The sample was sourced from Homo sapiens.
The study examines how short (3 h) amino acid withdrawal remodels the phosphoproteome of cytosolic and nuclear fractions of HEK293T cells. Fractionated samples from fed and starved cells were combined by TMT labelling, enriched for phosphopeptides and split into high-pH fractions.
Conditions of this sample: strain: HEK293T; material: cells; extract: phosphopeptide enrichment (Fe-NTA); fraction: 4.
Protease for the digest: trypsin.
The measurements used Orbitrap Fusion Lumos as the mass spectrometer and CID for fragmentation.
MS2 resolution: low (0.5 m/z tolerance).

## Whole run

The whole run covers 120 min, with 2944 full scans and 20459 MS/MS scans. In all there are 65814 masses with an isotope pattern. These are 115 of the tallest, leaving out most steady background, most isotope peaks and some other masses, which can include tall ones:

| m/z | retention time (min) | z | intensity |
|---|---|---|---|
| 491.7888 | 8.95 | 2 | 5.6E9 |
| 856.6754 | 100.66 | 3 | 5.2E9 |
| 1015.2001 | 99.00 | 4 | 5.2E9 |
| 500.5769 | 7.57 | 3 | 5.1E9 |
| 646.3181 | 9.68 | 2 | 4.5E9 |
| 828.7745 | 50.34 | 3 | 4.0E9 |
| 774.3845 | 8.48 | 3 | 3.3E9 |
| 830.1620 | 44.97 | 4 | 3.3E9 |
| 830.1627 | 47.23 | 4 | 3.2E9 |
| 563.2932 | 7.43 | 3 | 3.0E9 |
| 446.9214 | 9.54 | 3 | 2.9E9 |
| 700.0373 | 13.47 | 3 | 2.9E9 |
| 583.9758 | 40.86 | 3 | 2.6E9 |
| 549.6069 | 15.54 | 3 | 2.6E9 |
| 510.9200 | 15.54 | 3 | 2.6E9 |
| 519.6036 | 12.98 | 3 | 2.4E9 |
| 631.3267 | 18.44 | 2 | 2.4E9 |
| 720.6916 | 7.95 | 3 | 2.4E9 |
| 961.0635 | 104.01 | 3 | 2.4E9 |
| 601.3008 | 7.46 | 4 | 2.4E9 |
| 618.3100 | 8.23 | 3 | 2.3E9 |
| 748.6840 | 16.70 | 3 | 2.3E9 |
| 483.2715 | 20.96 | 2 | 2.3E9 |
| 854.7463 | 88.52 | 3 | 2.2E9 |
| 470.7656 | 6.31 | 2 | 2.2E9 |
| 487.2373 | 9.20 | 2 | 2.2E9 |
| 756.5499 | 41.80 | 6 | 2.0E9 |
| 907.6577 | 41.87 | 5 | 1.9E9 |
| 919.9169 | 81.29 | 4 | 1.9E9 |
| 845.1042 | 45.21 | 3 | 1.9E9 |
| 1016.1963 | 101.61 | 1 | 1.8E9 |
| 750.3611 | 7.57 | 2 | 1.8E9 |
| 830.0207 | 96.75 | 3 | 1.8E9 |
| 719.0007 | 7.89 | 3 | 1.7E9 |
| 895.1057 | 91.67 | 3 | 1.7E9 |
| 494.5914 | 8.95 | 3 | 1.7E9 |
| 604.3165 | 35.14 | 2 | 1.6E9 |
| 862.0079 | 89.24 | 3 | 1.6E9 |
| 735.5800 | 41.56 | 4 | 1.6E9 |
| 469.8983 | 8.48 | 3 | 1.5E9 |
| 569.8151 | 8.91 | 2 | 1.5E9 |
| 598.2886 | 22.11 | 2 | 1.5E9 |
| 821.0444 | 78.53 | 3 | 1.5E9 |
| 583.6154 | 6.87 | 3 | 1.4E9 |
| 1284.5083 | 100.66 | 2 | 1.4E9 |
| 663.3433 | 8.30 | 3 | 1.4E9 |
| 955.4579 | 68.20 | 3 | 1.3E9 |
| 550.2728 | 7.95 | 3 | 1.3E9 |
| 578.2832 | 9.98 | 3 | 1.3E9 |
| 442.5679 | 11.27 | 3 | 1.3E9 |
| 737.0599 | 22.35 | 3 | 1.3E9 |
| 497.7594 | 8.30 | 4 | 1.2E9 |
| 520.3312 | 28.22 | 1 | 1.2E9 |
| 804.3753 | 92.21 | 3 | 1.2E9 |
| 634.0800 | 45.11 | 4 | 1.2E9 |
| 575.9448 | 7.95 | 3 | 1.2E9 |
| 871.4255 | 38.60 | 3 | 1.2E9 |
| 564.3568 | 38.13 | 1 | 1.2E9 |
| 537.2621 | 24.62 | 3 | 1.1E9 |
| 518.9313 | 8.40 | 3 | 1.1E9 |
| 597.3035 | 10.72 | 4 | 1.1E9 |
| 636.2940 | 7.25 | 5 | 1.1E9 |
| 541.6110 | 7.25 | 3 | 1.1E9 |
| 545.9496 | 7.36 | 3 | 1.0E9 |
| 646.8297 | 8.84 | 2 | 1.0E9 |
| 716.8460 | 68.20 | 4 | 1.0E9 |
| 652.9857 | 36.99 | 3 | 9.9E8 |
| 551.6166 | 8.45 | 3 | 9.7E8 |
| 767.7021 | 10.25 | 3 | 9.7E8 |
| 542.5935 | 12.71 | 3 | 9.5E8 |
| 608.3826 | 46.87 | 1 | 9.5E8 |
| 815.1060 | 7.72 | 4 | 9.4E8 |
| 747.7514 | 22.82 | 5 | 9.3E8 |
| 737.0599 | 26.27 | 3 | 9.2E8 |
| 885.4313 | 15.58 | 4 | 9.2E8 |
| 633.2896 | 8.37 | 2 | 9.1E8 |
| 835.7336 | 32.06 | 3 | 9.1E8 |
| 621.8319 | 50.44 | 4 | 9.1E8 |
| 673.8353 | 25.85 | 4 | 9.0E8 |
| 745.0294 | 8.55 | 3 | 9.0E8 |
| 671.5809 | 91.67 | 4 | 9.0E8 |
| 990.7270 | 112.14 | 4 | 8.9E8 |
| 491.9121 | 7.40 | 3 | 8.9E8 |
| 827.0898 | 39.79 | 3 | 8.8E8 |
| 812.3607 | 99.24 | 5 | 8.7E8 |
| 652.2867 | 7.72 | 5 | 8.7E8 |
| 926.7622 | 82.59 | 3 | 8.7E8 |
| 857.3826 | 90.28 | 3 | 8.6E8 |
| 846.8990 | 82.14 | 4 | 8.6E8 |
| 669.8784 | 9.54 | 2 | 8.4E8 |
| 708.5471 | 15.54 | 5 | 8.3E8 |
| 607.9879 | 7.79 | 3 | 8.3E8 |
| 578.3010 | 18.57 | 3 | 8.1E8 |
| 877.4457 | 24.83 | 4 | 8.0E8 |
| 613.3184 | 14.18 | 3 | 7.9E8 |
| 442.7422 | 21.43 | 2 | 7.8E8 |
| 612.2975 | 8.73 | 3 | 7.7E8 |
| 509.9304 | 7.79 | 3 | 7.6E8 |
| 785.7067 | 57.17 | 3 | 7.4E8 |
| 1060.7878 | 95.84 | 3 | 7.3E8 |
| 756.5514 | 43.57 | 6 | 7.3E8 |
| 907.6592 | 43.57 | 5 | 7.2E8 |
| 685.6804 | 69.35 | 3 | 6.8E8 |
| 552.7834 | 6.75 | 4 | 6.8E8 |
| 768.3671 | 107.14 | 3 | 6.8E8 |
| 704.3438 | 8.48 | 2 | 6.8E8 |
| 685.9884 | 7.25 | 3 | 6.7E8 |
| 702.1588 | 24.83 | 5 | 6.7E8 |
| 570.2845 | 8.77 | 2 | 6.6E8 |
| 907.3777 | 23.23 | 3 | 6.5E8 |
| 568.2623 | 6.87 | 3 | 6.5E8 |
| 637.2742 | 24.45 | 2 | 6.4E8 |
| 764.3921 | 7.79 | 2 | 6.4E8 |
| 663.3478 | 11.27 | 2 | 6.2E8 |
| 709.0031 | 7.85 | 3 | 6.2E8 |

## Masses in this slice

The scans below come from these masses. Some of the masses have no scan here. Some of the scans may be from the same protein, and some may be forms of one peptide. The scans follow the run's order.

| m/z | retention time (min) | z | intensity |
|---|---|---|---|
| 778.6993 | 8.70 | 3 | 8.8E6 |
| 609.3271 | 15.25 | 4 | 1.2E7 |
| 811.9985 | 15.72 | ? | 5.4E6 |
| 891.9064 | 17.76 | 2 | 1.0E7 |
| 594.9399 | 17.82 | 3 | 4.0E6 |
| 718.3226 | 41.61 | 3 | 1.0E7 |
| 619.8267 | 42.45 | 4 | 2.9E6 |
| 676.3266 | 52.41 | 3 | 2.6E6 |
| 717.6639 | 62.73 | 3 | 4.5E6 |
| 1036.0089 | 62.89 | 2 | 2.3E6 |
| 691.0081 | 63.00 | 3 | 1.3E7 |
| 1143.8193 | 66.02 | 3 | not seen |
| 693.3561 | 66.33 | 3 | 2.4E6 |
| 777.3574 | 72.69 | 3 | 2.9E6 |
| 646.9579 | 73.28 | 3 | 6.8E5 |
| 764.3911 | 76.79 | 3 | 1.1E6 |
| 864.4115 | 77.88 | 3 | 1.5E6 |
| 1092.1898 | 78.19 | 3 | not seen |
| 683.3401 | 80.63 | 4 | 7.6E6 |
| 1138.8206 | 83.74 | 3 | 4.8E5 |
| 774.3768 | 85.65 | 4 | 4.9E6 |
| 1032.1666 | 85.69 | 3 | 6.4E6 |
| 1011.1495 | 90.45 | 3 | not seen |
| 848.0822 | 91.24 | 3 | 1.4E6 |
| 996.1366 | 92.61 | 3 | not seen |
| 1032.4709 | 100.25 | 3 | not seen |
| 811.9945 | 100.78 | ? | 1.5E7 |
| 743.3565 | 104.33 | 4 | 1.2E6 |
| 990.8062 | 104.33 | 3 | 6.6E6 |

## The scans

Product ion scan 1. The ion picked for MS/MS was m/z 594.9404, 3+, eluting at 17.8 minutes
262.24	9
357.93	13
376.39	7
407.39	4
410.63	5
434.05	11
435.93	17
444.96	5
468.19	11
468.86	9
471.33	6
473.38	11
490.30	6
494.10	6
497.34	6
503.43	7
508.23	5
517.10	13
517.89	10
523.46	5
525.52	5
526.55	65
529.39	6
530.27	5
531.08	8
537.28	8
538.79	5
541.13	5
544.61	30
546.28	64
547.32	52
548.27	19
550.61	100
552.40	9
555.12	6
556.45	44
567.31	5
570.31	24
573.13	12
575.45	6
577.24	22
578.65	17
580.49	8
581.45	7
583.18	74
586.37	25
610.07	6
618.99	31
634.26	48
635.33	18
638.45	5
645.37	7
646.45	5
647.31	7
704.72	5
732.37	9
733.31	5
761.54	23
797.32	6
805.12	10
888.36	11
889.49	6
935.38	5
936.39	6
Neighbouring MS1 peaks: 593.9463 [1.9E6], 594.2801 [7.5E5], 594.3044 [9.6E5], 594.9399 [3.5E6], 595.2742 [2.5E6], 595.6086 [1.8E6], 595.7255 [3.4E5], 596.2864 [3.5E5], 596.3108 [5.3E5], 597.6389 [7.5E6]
Peptide: [TMT6plex]-QLSSSSS[Phospho]YSGDISR
Conf.: doubtful, 30%
Also possible: [TMT6plex]-QLSSSS[Phospho]SYSGDISR - doubtful, 30%; [TMT6plex]-QLSSS[Phospho]SSYSGDISR - doubtful, 20%; [TMT6plex]-QLSSSSSY[Phospho]SGDISR - doubtful, 10%
Ions assigned for the leading candidate: y(9)²⁺ or b(8)-H3PO4²⁺ at 526.55, y(6) at 634.26, b(9)²⁺ at 618.99, b(12)²⁺ at 761.54, y(6) isotope at 635.33, b(7)-H3PO4 at 888.36, b(13)²⁺ at 805.12, y(2) at 262.24, b(5) at 732.37, b(4) at 645.37, b(10)²⁺ at 647.31, y(4) at 490.30, b(2) at 471.33, b(7)-H3PO4 isotope at 889.49, y(7) at 797.32, b(5) isotope at 733.31

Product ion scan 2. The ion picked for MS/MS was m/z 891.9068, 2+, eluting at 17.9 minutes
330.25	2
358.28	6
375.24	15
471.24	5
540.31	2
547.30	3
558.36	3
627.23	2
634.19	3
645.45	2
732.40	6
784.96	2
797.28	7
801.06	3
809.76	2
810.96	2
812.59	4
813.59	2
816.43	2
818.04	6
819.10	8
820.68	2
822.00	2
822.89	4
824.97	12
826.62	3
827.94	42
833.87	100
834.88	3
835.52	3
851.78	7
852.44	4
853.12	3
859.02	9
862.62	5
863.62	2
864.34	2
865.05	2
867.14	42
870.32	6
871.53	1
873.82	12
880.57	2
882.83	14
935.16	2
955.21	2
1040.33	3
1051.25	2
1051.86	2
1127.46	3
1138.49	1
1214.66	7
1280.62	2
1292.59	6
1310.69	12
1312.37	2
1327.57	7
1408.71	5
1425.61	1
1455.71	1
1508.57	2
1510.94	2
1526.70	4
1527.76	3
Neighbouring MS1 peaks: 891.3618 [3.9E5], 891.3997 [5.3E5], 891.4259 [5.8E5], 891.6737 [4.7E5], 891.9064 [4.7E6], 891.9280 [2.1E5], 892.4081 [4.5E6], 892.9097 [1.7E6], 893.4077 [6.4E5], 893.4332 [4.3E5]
Peptide: [TMT6plex]-QLSSSSS[Phospho]YSGDISR
Conf.: leaning, 70%
Also possible: [TMT6plex]-QLSSSS[Phospho]SYSGDISR - doubtful, 20%; [TMT6plex]-QLSSS[Phospho]SSYSGDISR - doubtful, 5%
Ions assigned for the leading candidate: y(3) at 375.24, p-H2O²⁺ at 882.83, b(11)-H3PO4 at 1310.69, b(6) at 819.10, y(7) at 797.28, y(12)-H3PO4 at 1214.66, y(13)-H3PO4 at 1327.57, b(5) at 732.40, b(2) at 471.24, y(5) at 547.30, b(3) at 558.36, y(11)-H3PO4 at 1127.46, y(6) at 634.19, y(10)-H3PO4 at 1040.33, y(12) at 1312.37, b(4) at 645.45

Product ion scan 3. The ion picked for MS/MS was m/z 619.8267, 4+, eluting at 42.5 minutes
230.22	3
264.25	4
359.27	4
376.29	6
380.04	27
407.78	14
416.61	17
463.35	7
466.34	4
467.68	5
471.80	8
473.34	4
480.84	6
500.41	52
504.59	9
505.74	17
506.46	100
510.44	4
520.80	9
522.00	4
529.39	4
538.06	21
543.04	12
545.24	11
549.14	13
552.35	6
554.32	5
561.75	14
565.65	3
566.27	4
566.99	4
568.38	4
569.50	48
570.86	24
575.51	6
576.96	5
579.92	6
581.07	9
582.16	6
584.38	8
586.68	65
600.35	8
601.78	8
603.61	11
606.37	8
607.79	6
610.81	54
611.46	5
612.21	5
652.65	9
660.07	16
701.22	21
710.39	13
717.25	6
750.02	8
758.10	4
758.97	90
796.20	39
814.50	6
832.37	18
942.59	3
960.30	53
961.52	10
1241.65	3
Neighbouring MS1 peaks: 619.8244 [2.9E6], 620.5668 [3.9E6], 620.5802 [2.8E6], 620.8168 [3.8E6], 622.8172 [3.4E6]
Peptide: [TMT6plex]-EGEDGDQPTT[Phospho]PPK[TMT6plex]PLK[TMT6plex]
Conf.: fairly confident, 90%
Also possible: [TMT6plex]-EGEDGDQPT[Phospho]TPPK[TMT6plex]PLK[TMT6plex] - doubtful, 10%
Ions assigned for the leading candidate: y(9)³⁺ at 506.46, y(9)²⁺ at 758.97, y(3) at 586.68, y(7)-H3PO4²⁺ at 610.81, b(7) at 960.30, y(6)²⁺ at 569.50, b(9)-H2O²⁺ at 570.86, b(6) at 832.37, y(7)²⁺ or b(4) at 660.07, y(10)³⁺ at 549.14, b(3) at 545.24, y(12)³⁺ at 606.37, b(9)²⁺ at 579.92, y(1) at 376.29, b(5) at 717.25, y(3)-H2O at 568.38, b(8)²⁺ at 529.39, b(10)-H3PO4 at 1241.65

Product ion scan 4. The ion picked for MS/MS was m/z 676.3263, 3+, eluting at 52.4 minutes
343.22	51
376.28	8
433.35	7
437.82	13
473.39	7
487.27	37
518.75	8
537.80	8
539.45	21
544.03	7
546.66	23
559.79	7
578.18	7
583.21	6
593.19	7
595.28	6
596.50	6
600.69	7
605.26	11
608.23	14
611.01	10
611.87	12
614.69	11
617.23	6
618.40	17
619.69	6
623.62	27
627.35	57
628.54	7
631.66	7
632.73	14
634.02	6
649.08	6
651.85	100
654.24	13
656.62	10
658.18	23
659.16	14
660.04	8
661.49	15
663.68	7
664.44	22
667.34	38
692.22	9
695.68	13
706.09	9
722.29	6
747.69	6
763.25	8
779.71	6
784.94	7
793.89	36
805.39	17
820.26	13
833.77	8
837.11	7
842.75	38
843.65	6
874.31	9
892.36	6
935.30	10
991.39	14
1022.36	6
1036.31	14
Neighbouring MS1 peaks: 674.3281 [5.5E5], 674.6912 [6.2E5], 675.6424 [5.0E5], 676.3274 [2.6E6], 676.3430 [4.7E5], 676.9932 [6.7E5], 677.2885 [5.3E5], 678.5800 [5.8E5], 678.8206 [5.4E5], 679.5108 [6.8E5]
Peptide: [TMT6plex]-SM[Oxidation]EVLSVTDGGS[Phospho]PVPAR
Conf.: confident, 99%
Ions assigned: y(3) at 343.22, b(14)²⁺ at 842.75, b(8)²⁺ at 546.66, y(5) at 539.45, b(5) at 805.39, b(11)²⁺ at 661.49, b(10)²⁺ at 632.73, b(7) at 991.39, y(6)-H3PO4 at 608.23, y(10) at 1036.31, y(8) at 820.26, b(12)-H3PO4²⁺ at 695.68, y(12)²⁺ at 611.87, y(9) at 935.30, b(6)-H2O at 874.31, y(6) at 706.09, b(4) at 692.22, b(8)-H2O²⁺ at 537.80, y(10)²⁺ at 518.75, b(14)-H2O²⁺ at 833.77, y(7) at 763.25, b(3) at 593.19, b(6) at 892.36, y(8)-H3PO4 at 722.29

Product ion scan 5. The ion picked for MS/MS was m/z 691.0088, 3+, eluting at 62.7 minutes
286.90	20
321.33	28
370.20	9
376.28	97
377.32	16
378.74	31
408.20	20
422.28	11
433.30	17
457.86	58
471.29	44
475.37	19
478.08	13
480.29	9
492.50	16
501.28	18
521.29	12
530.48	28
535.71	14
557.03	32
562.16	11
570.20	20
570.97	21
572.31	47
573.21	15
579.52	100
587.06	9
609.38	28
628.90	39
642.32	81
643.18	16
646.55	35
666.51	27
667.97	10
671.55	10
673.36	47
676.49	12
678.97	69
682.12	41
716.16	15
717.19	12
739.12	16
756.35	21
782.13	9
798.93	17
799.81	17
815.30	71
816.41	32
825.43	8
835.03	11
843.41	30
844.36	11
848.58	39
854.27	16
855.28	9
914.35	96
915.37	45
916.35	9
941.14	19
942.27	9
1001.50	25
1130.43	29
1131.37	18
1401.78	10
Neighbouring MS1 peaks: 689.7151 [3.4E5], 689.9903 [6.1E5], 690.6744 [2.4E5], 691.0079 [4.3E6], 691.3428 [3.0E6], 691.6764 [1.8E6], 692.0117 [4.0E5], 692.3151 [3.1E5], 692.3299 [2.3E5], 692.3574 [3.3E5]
Peptide: [TMT6plex]-EWNGVVSESDS[Phospho]PVK[TMT6plex]
Conf.: confident, 99%
Ions assigned: y(8)²⁺ at 579.52, y(1) at 376.28, b(6) at 914.35, b(5) at 815.30, b(6)²⁺ at 457.86, y(3) at 572.31, b(6) isotope at 915.37, y(6)²⁺ at 471.29, y(9)²⁺ at 628.90, b(13)²⁺ at 848.58, b(5) isotope at 816.41, b(8)-H2O²⁺ at 557.03, y(5)-H3PO4²⁺ at 378.74, y(6)-H3PO4 at 843.41, b(8) at 1130.43, b(9)²⁺ at 609.38, y(8)-H3PO4²⁺ at 530.48, b(7) at 1001.50, y(5)-H3PO4 at 756.35, y(3)²⁺ at 286.90, y(2) at 475.37, y(6) at 941.14, b(7)²⁺ at 501.28, b(8) isotope at 1131.37, b(12)²⁺ at 798.93, y(1) isotope at 377.32, y(5) at 854.27, y(4) at 739.12, b(4) at 716.16, y(3) isotope at 573.21, y(7)²⁺ at 535.71, y(6)-H3PO4²⁺ at 422.28, y(6)-H3PO4 isotope at 844.36, y(4)²⁺ at 370.20, y(5) isotope at 855.28, y(6) isotope at 942.27

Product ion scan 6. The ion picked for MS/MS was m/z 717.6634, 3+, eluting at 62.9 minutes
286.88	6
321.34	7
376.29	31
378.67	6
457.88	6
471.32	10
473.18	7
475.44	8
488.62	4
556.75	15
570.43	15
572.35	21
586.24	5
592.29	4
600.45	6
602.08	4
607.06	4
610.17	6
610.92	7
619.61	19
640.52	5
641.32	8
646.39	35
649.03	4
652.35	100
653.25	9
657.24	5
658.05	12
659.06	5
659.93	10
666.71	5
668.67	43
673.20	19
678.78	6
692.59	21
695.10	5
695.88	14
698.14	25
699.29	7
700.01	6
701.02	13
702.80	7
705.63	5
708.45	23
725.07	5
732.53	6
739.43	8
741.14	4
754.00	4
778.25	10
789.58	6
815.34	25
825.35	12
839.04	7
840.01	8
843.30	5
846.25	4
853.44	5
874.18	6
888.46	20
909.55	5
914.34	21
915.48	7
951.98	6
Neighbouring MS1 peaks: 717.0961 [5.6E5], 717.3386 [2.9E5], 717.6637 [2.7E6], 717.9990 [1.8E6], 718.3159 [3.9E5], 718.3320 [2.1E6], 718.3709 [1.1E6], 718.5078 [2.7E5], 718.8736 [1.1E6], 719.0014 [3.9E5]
Against scan 5, this peptide measures about 79.96 Da heavier. Recurring here: scan 5's b(5), b(6), y(1), y(2), y(3), y(4) and y(6)²⁺. Moved by the same mass, divided by the ion's charge: scan 5's y(9)²⁺ to 668.67.
Peptide: [TMT6plex]-EWNGVVS[Phospho]ESDS[Phospho]PVK[TMT6plex]
Conf.: fairly confident, 95%
Ions assigned: y(9)²⁺ at 668.67, y(1) at 376.29, b(5) at 815.34, b(6) at 914.34, y(3) at 572.35, y(8)²⁺ or y(9)-H3PO4²⁺ at 619.61, y(8)-H3PO4²⁺ at 570.43, b(8)-H3PO4²⁺ at 556.75, b(10)-H3PO4²⁺ at 658.05, y(6)²⁺ at 471.32, y(9)-H2O²⁺ at 659.93, y(2) at 475.44, y(4) at 739.43, b(6) isotope at 915.48, b(9)-H3PO4²⁺ at 600.45, y(6)-H3PO4 at 843.30

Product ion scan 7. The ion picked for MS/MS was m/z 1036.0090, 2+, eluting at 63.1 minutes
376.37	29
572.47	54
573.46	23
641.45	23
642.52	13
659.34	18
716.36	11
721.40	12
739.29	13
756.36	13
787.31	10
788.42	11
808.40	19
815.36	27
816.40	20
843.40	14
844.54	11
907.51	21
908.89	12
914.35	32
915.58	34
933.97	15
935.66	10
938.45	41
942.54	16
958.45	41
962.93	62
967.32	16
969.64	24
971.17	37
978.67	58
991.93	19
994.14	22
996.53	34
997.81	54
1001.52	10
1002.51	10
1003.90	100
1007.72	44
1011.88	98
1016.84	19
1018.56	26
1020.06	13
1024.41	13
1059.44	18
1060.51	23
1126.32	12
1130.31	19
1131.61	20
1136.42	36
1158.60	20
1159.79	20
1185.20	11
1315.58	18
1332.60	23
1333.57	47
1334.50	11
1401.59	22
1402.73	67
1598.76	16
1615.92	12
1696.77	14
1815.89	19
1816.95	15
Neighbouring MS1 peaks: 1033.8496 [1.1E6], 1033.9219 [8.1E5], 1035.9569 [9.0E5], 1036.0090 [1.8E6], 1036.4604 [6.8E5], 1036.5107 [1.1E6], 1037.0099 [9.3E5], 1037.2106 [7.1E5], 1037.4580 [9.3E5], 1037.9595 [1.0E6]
The same neutral mass as scan 5, at another charge and at about the same time. The peaks in common include scan 5's b(4), b(5), b(6), b(7), y(1), y(3) and y(4).
Peptide: [TMT6plex]-EWNGVVSESDS[Phospho]PVK[TMT6plex]
Conf.: confident, 99%
Ions assigned: y(3) at 572.47, b(6) at 914.35, y(1) at 376.37, b(5) at 815.36, b(10) at 1332.60, y(3) isotope at 573.46, y(4)-H3PO4 or b(3)-H2O at 641.45, b(11)-H3PO4 at 1401.59, y(9)-H3PO4 at 1158.60, b(3) at 659.34, y(8)-H3PO4 at 1059.44, b(10)-NH3 at 1315.58, y(6)-H3PO4 at 843.40, y(4) at 739.29, y(5)-H3PO4 at 756.36, y(4)-H2O at 721.40, b(4) at 716.36, a(5) at 787.31, b(7) at 1001.52

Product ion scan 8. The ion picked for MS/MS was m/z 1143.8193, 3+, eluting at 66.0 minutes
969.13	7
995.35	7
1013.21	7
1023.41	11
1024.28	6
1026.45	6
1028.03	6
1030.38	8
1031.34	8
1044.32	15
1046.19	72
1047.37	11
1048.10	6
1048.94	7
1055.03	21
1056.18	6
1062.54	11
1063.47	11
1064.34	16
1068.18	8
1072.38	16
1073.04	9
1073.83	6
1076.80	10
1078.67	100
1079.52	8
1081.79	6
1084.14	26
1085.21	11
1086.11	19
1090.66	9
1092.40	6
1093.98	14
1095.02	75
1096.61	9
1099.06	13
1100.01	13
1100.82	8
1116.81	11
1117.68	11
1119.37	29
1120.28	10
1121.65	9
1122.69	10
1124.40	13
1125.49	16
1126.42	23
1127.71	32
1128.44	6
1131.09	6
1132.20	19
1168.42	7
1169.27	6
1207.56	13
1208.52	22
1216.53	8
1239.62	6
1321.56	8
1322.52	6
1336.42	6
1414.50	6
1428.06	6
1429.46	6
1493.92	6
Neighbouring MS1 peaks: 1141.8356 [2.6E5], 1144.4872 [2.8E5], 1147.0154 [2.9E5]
Peptide: [TMT6plex]-VEMM[Oxidation]SEAALNGNGDDLNNYDS[Phospho]DDQEK[TMT6plex] via the M+1 peak
Conf.: tentative, 40%
Also possible: something unlisted - tentative, 60%
Ions assigned: b(9) at 1207.56, b(7) at 1023.41, b(10) at 1321.56, y(6) at 1030.38, y(14)²⁺ at 969.13, b(10) isotope at 1322.52, y(7)-NH3 at 1128.44, b(7) isotope at 1024.28

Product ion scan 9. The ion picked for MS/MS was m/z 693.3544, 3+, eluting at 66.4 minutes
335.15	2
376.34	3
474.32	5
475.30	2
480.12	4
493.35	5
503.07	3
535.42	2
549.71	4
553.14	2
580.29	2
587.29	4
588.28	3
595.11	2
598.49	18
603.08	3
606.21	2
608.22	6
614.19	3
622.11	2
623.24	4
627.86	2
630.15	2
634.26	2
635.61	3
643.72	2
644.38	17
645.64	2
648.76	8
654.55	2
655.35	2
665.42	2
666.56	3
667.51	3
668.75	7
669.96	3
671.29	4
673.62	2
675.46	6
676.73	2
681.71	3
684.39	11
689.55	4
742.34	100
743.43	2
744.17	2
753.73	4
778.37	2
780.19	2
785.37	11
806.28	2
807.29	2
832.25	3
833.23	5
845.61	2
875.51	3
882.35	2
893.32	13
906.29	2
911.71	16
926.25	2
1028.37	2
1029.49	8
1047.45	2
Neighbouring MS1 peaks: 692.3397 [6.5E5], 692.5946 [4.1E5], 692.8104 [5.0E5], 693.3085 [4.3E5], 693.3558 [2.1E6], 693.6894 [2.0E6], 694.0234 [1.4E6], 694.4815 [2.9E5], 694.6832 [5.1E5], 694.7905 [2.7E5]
Peptide: no reliable match

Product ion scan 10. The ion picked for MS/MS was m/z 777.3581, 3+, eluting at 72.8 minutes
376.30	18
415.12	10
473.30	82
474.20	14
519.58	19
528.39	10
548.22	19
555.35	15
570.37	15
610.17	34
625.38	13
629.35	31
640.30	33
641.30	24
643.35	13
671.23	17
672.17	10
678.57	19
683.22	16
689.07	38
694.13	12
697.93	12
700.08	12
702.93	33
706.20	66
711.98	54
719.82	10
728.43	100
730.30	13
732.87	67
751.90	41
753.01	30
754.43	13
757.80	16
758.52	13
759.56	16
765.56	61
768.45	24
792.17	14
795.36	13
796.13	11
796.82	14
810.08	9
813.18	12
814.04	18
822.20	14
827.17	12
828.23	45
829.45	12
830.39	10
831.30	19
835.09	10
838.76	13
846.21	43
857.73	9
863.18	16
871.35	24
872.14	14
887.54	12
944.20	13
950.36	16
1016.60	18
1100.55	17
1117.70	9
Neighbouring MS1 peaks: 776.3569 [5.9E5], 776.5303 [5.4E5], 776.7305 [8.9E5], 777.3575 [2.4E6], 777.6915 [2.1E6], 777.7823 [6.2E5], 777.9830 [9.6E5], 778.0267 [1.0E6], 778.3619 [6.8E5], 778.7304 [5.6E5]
Peptide: [TMT6plex]-GGLLTSEEDS[Phospho]GFSTS[Phospho]PK[TMT6plex]
Conf.: fairly confident, 95%
Ions assigned: y(2) at 473.30, y(5) at 828.23, b(14)²⁺ at 846.21, b(12)²⁺ at 751.90, b(12)-H3PO4²⁺ at 702.93, y(3) at 640.30, b(11)-H3PO4²⁺ at 629.35, b(11)²⁺ at 678.57, y(1) at 376.30, b(8) at 1016.60, b(4) at 570.37, y(2) isotope at 474.20, b(14)-H3PO4²⁺ at 796.82, y(4)-H3PO4 at 643.35, b(6) at 758.52, b(13)²⁺ at 795.36, b(7) at 887.54

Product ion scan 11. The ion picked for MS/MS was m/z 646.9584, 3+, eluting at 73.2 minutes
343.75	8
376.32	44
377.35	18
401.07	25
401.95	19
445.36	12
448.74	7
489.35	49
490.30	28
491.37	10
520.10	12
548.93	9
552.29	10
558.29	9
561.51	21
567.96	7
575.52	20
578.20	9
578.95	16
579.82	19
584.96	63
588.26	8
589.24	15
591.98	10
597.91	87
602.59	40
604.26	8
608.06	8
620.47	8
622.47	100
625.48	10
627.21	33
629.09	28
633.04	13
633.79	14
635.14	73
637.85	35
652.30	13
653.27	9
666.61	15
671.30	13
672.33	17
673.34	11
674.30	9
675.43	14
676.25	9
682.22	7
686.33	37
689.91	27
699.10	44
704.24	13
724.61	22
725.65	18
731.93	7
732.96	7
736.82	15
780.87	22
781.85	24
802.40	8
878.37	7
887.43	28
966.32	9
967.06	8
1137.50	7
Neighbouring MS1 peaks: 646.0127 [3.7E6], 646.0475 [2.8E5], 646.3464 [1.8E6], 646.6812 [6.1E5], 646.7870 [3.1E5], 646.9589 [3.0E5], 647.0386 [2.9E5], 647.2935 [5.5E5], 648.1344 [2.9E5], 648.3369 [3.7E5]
Peptide: unassigned

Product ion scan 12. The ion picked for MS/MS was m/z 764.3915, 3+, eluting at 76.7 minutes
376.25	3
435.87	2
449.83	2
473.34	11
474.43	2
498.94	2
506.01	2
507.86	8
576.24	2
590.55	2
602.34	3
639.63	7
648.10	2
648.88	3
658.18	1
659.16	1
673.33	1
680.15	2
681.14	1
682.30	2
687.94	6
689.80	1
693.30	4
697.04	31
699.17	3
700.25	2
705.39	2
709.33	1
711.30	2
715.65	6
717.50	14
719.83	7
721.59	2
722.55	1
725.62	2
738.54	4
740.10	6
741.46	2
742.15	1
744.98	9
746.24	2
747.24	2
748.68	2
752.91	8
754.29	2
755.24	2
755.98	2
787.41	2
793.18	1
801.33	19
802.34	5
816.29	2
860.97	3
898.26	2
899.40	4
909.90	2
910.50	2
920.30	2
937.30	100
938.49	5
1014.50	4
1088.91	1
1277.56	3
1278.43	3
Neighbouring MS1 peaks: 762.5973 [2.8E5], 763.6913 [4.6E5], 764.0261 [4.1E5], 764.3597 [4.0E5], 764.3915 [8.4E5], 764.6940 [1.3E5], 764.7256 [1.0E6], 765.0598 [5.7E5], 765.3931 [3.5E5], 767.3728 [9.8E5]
Peptide: [TMT6plex]-DYPLT[Phospho]PPPSPTVDEPK[TMT6plex]
Conf.: fairly confident, 85%
Also possible: [TMT6plex]-DY[Phospho]PLTPPPSPTVDEPK[TMT6plex] - doubtful, 5%; [TMT6plex]-DYPLTPPPS[Phospho]PTVDEPK[TMT6plex] - doubtful, 5%
Ions assigned for the leading candidate: y(11)²⁺ at 697.04, b(5)-H3PO4 at 801.33, y(4) at 717.50, y(2) at 473.34, y(7)²⁺ at 507.86, b(5)-H3PO4 isotope at 802.34, y(7) at 1014.50, b(5) at 899.40, y(1) at 376.25, b(14)-H3PO4²⁺ at 860.97, b(9) at 1277.56, y(3) at 602.34, b(9) isotope at 1278.43, y(2) isotope at 474.43

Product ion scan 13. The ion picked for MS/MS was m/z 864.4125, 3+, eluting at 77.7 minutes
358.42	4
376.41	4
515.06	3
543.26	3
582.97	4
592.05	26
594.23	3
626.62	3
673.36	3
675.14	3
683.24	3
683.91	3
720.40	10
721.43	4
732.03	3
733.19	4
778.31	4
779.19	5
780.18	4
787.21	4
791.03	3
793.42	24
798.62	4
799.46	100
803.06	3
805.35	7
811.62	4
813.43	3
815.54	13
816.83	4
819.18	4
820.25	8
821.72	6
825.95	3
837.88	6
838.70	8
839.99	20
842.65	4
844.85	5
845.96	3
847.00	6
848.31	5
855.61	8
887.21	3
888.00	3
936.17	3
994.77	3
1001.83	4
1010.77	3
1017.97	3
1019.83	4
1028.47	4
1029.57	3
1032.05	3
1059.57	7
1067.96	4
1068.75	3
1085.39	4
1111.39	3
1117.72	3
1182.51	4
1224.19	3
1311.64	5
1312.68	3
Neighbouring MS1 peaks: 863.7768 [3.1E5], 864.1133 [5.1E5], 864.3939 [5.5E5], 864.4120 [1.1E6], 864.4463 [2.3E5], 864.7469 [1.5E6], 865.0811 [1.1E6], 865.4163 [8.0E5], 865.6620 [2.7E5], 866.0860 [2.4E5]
Peptide: [TMT6plex]-QPPVS[Phospho]PLTLS[Phospho]PGPEAHQGFSR
Conf.: fairly confident, 90%
Also possible: [TMT6plex]-QPPVSPLT[Phospho]LS[Phospho]PGPEAHQGFSR - doubtful, 5%
Ions assigned for the leading candidate: y(11)²⁺ or y(16)³⁺ at 592.05, b(5)-H3PO4 at 720.40, b(10)-H3PO4 at 1311.64, y(11) at 1182.51, b(5)-H3PO4 isotope at 721.43, y(10) at 1085.39, y(5) at 594.23, b(10)-H3PO4 isotope at 1312.68, y(20)²⁺ at 1117.72, y(10)²⁺ at 543.26, y(13)²⁺ at 732.03

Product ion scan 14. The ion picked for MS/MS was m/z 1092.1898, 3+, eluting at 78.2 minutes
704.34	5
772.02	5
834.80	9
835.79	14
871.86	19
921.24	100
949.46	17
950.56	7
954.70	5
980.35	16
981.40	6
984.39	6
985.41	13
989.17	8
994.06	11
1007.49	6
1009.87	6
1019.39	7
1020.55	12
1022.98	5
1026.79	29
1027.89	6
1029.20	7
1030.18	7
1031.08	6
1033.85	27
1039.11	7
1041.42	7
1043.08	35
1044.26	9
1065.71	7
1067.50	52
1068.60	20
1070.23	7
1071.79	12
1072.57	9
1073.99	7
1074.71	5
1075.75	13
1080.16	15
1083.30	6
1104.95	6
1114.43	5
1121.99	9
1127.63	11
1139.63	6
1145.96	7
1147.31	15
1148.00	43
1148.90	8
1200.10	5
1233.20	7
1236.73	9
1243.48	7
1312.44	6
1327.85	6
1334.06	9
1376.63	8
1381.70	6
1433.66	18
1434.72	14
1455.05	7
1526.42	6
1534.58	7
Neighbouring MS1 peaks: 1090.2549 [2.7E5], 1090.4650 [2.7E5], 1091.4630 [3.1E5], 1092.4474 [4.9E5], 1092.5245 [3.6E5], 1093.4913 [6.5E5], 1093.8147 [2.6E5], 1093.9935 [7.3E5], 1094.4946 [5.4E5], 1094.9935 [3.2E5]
Peptide: unknown

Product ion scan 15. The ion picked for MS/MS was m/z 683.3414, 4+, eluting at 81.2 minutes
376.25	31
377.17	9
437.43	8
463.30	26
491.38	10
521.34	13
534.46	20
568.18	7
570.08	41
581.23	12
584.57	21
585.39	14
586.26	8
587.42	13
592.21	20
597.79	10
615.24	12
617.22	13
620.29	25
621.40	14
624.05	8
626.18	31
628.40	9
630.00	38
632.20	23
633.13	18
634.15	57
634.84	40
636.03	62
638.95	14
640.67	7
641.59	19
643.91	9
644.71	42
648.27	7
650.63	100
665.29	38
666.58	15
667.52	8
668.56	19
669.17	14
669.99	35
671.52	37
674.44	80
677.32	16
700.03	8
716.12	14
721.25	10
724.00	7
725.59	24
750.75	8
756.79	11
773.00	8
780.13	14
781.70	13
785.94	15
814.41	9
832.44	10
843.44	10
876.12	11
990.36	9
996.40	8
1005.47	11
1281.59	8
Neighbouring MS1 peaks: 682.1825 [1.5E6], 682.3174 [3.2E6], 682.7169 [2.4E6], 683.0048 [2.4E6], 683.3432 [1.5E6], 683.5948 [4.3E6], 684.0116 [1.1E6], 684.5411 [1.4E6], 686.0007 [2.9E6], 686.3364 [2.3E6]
Peptide: [TMT6plex]-QPLEQNQTIS[Phospho]PLSTYEESK[TMT6plex]
Conf.: doubtful, 35%
Also possible: [TMT6plex]-QPLEQNQTISPLSTY[Phospho]EESK[TMT6plex] - doubtful, 30%; [TMT6plex]-QPLEQNQTISPLS[Phospho]TYEESK[TMT6plex] - doubtful, 15%; [TMT6plex]-QPLEQNQTISPLST[Phospho]YEESK[TMT6plex] - doubtful, 5%
Ions assigned for the leading candidate: y(1) at 376.25, y(2) at 463.30, y(10)²⁺ at 725.59, y(3) at 592.21, b(9)²⁺ or y(9)²⁺ at 641.59, b(15)²⁺ at 1005.47, y(12)²⁺ at 832.44, y(4) at 721.25, y(1) isotope at 377.17, b(2)-H2O at 437.43, b(15)-H2O²⁺ at 996.40, b(9) at 1281.59, b(3) at 568.18

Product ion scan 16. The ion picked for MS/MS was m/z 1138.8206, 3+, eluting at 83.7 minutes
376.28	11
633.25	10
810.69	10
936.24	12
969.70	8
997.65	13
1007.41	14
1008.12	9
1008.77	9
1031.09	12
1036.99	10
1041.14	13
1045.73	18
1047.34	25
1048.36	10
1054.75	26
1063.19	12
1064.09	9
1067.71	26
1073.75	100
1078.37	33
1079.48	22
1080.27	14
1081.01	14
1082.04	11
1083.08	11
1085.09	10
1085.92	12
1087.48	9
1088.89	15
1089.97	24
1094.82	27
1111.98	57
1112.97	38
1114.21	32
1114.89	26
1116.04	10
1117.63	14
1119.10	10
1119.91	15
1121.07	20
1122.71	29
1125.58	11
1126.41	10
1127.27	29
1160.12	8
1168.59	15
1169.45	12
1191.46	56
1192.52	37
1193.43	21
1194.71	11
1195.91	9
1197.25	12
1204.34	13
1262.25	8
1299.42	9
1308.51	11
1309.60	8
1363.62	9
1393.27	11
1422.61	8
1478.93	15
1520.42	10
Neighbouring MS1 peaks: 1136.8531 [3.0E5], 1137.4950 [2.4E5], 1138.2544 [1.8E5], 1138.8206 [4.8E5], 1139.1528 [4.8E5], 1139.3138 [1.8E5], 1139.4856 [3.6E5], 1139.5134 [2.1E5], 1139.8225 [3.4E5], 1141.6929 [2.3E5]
Peptide: [TMT6plex]-VEMMSEAALN[Deamidated]GNGDDLNNYDS[Phospho]DDQEK[TMT6plex] via the M+1 peak
Conf.: tentative, 50%
Also possible: [TMT6plex]-VEMMSEAALNGN[Deamidated]GDDLNNYDS[Phospho]DDQEK[TMT6plex] via the M+1 peak - doubtful, 25%; [TMT6plex]-VEMMSEAALNGNGDDLN[Deamidated]NYDS[Phospho]DDQEK[TMT6plex] via the M+1 peak - doubtful, 5%; [TMT6plex]-VEMMSEAALNGNGDDLNNYDS[Phospho]DDQEK[TMT6plex] via the M+2 peak - doubtful, 5%; something unlisted - doubtful, 15%
Ions assigned for the leading candidate: y(17)²⁺ at 1111.98, b(9) at 1191.46, b(8) at 1078.37, y(7)-H2O at 1127.27, y(16)²⁺ at 1054.75, y(7)-H3PO4 at 1047.34, b(8) isotope at 1079.48, y(18)²⁺ at 1168.59, y(24)²⁺ at 1478.93, b(7) at 1007.41, y(19)²⁺ at 1204.34, b(6) at 936.24, y(8) at 1308.51, y(1) at 376.28, y(7)-H3PO4 isotope at 1048.36, y(3) at 633.25, b(11) at 1363.62, y(8) isotope at 1309.60, y(9) at 1422.61

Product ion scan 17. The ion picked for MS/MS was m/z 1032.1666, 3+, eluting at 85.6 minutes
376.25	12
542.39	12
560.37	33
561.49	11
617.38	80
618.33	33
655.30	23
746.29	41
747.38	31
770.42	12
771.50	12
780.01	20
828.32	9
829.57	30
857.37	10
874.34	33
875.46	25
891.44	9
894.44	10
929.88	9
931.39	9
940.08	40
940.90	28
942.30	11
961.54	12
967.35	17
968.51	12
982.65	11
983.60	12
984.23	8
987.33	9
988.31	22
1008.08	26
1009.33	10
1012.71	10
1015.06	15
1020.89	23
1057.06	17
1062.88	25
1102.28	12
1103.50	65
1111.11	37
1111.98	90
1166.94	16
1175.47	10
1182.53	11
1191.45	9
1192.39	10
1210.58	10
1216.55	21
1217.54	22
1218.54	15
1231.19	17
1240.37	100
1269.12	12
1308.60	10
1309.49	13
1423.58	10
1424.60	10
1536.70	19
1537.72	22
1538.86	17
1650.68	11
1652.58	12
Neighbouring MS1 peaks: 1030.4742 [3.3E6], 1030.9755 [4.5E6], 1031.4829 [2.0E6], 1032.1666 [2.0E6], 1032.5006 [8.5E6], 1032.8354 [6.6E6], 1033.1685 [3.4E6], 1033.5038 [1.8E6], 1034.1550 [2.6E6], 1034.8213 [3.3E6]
Peptide: [TMT6plex]-QALLDS[Phospho]EGNADIDQVDNLQEGPSK[TMT6plex]
Conf.: confident, 99%
Ions assigned: y(4) at 617.38, y(5) at 746.29, b(15)²⁺ at 940.08, b(18)²⁺ at 1111.11, y(6) at 874.34, y(3) at 560.37, y(4) isotope at 618.33, b(4) at 655.30, b(12) isotope at 1537.72, y(9) at 1216.55, y(12)²⁺ at 780.01, b(12) at 1536.70, y(17)²⁺ at 1015.06, y(1) at 376.25, b(5) at 770.42, y(3) isotope at 561.49, y(6)-NH3 at 857.37, b(19)²⁺ at 1175.47, b(11) isotope at 1424.60, y(14)²⁺ at 894.44, b(10) at 1308.60, b(10)-H3PO4 at 1210.58, b(11) at 1423.58, y(7) at 987.33, y(15)²⁺ at 929.88

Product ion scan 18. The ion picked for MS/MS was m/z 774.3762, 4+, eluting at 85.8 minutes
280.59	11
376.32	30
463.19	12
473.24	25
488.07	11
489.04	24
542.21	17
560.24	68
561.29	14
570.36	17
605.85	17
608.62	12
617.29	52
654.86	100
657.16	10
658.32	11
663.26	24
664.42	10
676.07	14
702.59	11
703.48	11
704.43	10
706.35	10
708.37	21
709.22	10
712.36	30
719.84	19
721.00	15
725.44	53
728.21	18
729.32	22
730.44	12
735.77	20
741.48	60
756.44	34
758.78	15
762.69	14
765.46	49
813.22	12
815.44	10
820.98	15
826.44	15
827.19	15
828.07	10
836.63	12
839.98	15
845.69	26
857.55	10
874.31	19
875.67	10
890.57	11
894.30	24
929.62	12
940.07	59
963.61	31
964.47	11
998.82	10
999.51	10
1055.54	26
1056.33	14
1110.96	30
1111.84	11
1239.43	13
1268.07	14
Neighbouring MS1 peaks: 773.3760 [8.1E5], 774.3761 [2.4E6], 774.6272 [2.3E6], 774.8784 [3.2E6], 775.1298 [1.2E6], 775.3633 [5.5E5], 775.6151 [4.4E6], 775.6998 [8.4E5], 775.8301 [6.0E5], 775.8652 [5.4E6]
Same neutral mass as scan 17, at another charge and at about the same time. Recurring here: scan 17's b(15)²⁺, b(18)²⁺, y(1), y(3), y(4), y(6), y(14)²⁺ and y(15)²⁺.
Peptide: [TMT6plex]-QALLDS[Phospho]EGNADIDQVDNLQEGPSK[TMT6plex]
Conf.: fairly confident, 90%
Ions assigned: b(10)²⁺ at 654.86, y(3) at 560.24, b(15)²⁺ at 940.07, y(4) at 617.29, b(18)²⁺ at 1110.96, y(1) at 376.32, y(14)²⁺ at 894.30, y(5)-NH3 at 729.32, y(6) at 874.31, b(12)-H3PO4²⁺ at 719.84, b(3) or y(3)-H2O at 542.21, b(13)²⁺ at 826.44, y(3) isotope at 561.29, b(20)²⁺ at 1239.43, y(13)²⁺ at 836.63, y(2) at 463.19, y(15)²⁺ at 929.62, y(5)-NH3 isotope at 730.44, b(14)²⁺ at 890.57, y(10)²⁺ at 658.32

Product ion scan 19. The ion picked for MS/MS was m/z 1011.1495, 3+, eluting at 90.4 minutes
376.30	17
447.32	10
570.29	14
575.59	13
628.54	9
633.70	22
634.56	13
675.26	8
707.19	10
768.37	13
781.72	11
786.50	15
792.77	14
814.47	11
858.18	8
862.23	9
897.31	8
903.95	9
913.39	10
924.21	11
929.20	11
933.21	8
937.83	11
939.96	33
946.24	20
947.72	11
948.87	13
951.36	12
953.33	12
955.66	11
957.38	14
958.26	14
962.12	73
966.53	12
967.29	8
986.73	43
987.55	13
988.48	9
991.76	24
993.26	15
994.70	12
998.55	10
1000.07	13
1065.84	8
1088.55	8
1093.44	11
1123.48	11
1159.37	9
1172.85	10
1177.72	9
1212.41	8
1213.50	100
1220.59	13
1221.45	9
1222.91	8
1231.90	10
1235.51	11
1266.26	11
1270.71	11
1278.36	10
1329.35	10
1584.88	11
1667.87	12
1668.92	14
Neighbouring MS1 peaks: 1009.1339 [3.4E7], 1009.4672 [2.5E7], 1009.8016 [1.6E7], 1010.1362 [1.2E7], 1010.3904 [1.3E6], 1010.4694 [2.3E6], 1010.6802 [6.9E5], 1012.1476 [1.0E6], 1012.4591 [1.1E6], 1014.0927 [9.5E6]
Peptide: [TMT6plex]-LQVPTPEEM[Oxidation]SNLT[Phospho]PESS[Phospho]PELAK[TMT6plex]
Conf.: fairly confident, 85%
Also possible: [TMT6plex]-LQVPTPEEM[Oxidation]SNLTPES[Phospho]S[Phospho]PELAK[TMT6plex] - doubtful, 5%; [TMT6plex]-LQVPTPEEM[Oxidation]SNLT[Phospho]PES[Phospho]SPELAK[TMT6plex] - doubtful, 5%
Ions assigned for the leading candidate: y(1) at 376.30, y(5) at 786.50, b(12)²⁺ at 792.77, b(13)-H3PO4 isotope at 1668.92, b(3) at 570.29, b(5) at 768.37, y(6) at 953.33, b(7) at 994.70, a(7) at 966.53, b(13)-H3PO4 at 1667.87, b(9) at 1270.71, b(12) at 1584.88, b(15)-H3PO4²⁺ at 947.72, y(2) at 447.32, y(19)²⁺ or y(20)-H3PO4²⁺ at 1231.90, y(10)-H3PO4²⁺ at 675.26

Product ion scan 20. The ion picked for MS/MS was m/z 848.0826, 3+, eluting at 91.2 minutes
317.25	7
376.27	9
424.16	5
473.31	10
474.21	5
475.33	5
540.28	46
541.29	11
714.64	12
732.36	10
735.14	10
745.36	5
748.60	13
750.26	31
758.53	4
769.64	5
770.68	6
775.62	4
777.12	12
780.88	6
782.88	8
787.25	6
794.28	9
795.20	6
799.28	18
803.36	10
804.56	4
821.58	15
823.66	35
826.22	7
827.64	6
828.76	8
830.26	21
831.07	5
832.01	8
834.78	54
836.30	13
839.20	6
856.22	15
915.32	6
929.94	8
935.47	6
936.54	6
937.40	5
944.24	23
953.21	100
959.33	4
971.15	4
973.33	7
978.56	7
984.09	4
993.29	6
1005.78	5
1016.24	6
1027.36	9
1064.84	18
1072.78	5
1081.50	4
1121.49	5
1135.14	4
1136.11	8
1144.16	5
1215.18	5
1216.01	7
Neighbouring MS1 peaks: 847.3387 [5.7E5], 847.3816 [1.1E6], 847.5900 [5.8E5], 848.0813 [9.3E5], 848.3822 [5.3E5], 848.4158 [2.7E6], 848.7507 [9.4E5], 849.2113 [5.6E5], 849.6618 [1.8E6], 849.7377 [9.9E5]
Peptide: [TMT6plex]-SPGS[Phospho]PPGPELPIETALDDRER
Conf.: leaning, 80%
Also possible: [TMT6plex]-S[Phospho]PGSPPGPELPIETALDDRER - doubtful, 5%
Ions assigned for the leading candidate: y(17)²⁺ at 953.21, b(14)²⁺ at 834.78, b(4)-H3PO4 at 540.28, y(17)-H2O²⁺ at 944.24, y(19)²⁺ or y(20)-H3PO4²⁺ at 1064.84, b(15)-H3PO4²⁺ at 821.58, y(15)²⁺ at 856.22, y(12)²⁺ at 714.64, b(4)-H3PO4 isotope at 541.29, b(5) at 735.14, y(6) at 803.36, b(1) at 317.25, b(17)-H3PO4²⁺ at 935.47, y(19)-H3PO4²⁺ at 1016.24, y(14)²⁺ at 827.64, y(6) isotope at 804.56

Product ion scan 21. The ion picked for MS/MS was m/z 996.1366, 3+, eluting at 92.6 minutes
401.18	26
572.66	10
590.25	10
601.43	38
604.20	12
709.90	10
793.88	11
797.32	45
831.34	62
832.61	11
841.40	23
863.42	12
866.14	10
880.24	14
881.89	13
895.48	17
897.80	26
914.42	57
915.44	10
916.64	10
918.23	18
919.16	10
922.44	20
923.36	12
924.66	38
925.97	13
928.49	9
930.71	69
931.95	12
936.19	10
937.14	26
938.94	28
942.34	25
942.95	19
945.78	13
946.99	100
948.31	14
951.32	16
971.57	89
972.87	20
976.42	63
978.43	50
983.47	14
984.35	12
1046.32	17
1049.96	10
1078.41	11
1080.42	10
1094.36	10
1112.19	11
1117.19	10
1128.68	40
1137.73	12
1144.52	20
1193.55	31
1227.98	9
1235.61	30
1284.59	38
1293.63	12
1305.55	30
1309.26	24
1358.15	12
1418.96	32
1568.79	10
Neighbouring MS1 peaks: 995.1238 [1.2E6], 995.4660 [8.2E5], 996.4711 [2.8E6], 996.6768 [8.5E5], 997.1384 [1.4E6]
Peptide: [TMT6plex]-TNSAEVT[Phospho]PPVLSVM[Oxidation]GEAT[Phospho]PVSIEPR
Conf.: fairly confident, 85%
Also possible: something unlisted - doubtful, 15%
Ions assigned: b(6) at 831.34, b(7)-H3PO4 at 914.42, y(8) at 978.43, y(7) at 797.32, b(22)-H2O²⁺ or y(12)-H3PO4 at 1284.59, y(5) at 601.43, b(20)²⁺ at 1193.55, y(11) at 1235.61, b(10) at 1305.55, y(3) at 401.18, b(23)-H3PO4²⁺ at 1309.26, y(15)²⁺ at 841.40, b(18)-H3PO4²⁺ at 1046.32, b(22)²⁺ at 1293.63, b(23)²⁺ or b(24)-H3PO4²⁺ at 1358.15, y(19)²⁺ at 1078.41, b(13)-H2O²⁺ at 793.88, y(10)-H3PO4 at 1080.42, b(7)-H3PO4 isotope at 915.44, y(14) at 1568.79, y(22)²⁺ or b(21)-H2O²⁺ at 1227.98

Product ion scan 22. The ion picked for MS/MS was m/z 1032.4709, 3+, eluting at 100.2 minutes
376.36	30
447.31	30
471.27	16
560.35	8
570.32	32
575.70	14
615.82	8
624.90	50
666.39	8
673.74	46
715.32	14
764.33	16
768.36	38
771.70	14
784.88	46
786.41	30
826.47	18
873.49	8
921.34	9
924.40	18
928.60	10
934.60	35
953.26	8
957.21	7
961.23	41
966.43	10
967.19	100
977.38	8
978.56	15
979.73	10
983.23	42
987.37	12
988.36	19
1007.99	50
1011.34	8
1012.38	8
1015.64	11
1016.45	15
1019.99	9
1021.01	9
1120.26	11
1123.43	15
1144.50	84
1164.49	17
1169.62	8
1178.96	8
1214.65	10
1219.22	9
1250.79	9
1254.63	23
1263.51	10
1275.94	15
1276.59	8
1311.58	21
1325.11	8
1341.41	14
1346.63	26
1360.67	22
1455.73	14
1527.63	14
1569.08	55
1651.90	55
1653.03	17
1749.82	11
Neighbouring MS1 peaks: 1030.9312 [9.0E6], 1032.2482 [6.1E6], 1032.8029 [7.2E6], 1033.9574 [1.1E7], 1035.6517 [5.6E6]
Relative to scan 19, this peptide measures about 63.96 Da heavier. The peaks in common include scan 19's b(3), b(5), y(1), y(2), y(5) and y(6).
Peptide: [TMT6plex]-LQVPTPEEMSNLT[Phospho]PES[Phospho]S[Phospho]PELAK[TMT6plex]
Conf.: confident, 99%
Ions assigned: b(13)-H3PO4 at 1651.90, y(9)-H3PO4²⁺ at 624.90, y(9)²⁺ at 673.74, b(12)²⁺ at 784.88, b(5) at 768.36, b(3) at 570.32, y(2) at 447.31, y(5) at 786.41, y(1) at 376.36, y(9) at 1346.63, b(9) at 1254.63, b(21)²⁺ at 1360.67, b(21)-H3PO4²⁺ at 1311.58, b(15)²⁺ at 988.36, b(14)²⁺ at 924.40, b(13)-H3PO4²⁺ at 826.47, y(17)²⁺ at 1164.49, b(13)-H3PO4 isotope at 1653.03, b(2) at 471.27, y(10)²⁺ at 764.33, b(20)-H3PO4²⁺ at 1275.94, b(8) at 1123.43, b(11) at 1455.73, y(10)-H3PO4²⁺ at 715.32, y(10) at 1527.63, y(14)²⁺ at 987.37, b(13) at 1749.82, y(7) at 1120.26, y(19)²⁺ at 1263.51, y(13)²⁺ at 921.34, b(20)²⁺ at 1325.11, y(6) at 953.26, b(7)-NH3 at 977.38, y(3) at 560.35

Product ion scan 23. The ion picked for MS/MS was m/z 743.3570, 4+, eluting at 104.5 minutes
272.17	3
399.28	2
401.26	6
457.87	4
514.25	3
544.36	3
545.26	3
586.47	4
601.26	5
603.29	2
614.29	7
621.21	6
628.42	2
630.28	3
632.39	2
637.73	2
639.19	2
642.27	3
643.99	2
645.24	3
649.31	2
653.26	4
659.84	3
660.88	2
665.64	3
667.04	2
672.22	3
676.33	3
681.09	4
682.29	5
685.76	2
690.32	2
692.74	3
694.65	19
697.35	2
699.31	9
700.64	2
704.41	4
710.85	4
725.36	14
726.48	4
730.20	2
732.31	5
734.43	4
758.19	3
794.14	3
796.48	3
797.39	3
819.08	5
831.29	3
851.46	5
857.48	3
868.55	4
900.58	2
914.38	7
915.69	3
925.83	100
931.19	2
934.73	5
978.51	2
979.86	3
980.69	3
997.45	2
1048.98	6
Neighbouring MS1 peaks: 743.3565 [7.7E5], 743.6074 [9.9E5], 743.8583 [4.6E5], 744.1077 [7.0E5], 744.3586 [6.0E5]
Against scan 21, this peptide measures about 15.99 Da lighter. Recurring here: that scan's b(6), y(3), y(5), y(7) and y(8).
Peptide: [TMT6plex]-TNSAEVT[Phospho]PPVLSVMGEAT[Phospho]PVSIEPR
Conf.: fairly confident, 85%
Also possible: something unlisted - doubtful, 15%
Ions assigned: b(7)-H3PO4 at 914.38, y(3) at 401.26, b(5) at 732.31, y(5) at 601.26, y(7) at 797.39, b(6) at 831.29, y(2) at 272.17, b(4) at 603.29, y(8) at 978.51

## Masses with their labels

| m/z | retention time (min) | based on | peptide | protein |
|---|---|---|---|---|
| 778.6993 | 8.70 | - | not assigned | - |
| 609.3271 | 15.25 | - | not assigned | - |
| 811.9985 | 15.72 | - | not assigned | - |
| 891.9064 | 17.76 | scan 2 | [TMT6plex]-QLSSSSS[Phospho]YSGDISR (site uncertain) | ABCC1 |
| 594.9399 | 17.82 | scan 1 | [TMT6plex]-QLSSSSS[Phospho]YSGDISR (site uncertain) | ABCC1 |
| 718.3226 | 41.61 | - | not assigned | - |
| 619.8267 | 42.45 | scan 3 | [TMT6plex]-EGEDGDQPTT[Phospho]PPK[TMT6plex]PLK[TMT6plex] (site uncertain) | LIG1 |
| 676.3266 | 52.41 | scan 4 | [TMT6plex]-SM[Oxidation]EVLSVTDGGS[Phospho]PVPAR | BRSK2 |
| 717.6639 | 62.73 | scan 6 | [TMT6plex]-EWNGVVS[Phospho]ESDS[Phospho]PVK[TMT6plex] | LIG1 |
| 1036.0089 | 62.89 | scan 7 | [TMT6plex]-EWNGVVSESDS[Phospho]PVK[TMT6plex] | LIG1 |
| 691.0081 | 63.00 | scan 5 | [TMT6plex]-EWNGVVSESDS[Phospho]PVK[TMT6plex] | LIG1 |
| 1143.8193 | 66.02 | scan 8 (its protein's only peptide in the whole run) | [TMT6plex]-VEMM[Oxidation]SEAALNGNGDDLNNYDS[Phospho]DDQEK[TMT6plex] via the M+1 peak (only a guess) | CLIP1, if the peptide is right (rests on one peptide) |
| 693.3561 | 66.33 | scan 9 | not assigned | - |
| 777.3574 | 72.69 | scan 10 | [TMT6plex]-GGLLTSEEDS[Phospho]GFSTS[Phospho]PK[TMT6plex] | ZNF148 |
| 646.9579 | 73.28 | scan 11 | not assigned | - |
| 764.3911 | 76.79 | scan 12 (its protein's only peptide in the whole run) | [TMT6plex]-DYPLT[Phospho]PPPSPTVDEPK[TMT6plex] (site uncertain) | VPS13D (rests on one peptide) |
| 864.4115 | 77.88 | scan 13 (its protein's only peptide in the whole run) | [TMT6plex]-QPPVS[Phospho]PLTLS[Phospho]PGPEAHQGFSR (site uncertain) | CRTC3 (rests on one peptide) |
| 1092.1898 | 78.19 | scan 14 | not assigned | - |
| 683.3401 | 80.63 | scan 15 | [TMT6plex]-QPLEQNQTIS[Phospho]PLSTYEESK[TMT6plex] (site uncertain) | ZNF148 |
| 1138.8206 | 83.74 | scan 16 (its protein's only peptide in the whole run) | [TMT6plex]-VEMMSEAALN[Deamidated]GNGDDLNNYDS[Phospho]DDQEK[TMT6plex] via the M+1 peak (uncertain) | CLIP1 (rests on one peptide) |
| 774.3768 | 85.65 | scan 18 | [TMT6plex]-QALLDS[Phospho]EGNADIDQVDNLQEGPSK[TMT6plex] | ZNF148 |
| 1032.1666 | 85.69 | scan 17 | [TMT6plex]-QALLDS[Phospho]EGNADIDQVDNLQEGPSK[TMT6plex] | ZNF148 |
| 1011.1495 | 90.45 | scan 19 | [TMT6plex]-LQVPTPEEM[Oxidation]SNLT[Phospho]PESS[Phospho]PELAK[TMT6plex] (site uncertain) | BRSK2 |
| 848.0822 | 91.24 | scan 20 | [TMT6plex]-SPGS[Phospho]PPGPELPIETALDDRER (site uncertain) | PARD3 |
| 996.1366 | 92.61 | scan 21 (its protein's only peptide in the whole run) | [TMT6plex]-TNSAEVT[Phospho]PPVLSVM[Oxidation]GEAT[Phospho]PVSIEPR | MIDEAS (rests on one peptide) |
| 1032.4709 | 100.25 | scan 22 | [TMT6plex]-LQVPTPEEMSNLT[Phospho]PES[Phospho]S[Phospho]PELAK[TMT6plex] | BRSK2 |
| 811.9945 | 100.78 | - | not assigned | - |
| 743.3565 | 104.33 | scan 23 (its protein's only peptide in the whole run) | [TMT6plex]-TNSAEVT[Phospho]PPVLSVMGEAT[Phospho]PVSIEPR | MIDEAS (rests on one peptide) |
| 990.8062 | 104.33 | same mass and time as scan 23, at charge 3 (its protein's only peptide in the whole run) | [TMT6plex]-TNSAEVT[Phospho]PPVLSVMGEAT[Phospho]PVSIEPR | MIDEAS (rests on one peptide) |

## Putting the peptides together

- Scans 3, 5, 6 and 7: 2 peptides of DNA ligase 1 (LIG1, P18858). These scans cover residues 41-54 and 174-189 of its 919 residues.
- Scans 4, 19 and 22: 2 peptides of Serine/threonine-protein kinase BRSK2 (BRSK2, Q8IWQ3). These scans cover residues 382-398 and 497-518 of its 736 residues.
- Scans 10, 15, 17 and 18: 3 peptides of Zinc finger protein 148 (ZNF148, Q9UQR1). These scans cover residues 292-308, 403-421 and 433-456 of its 794 residues.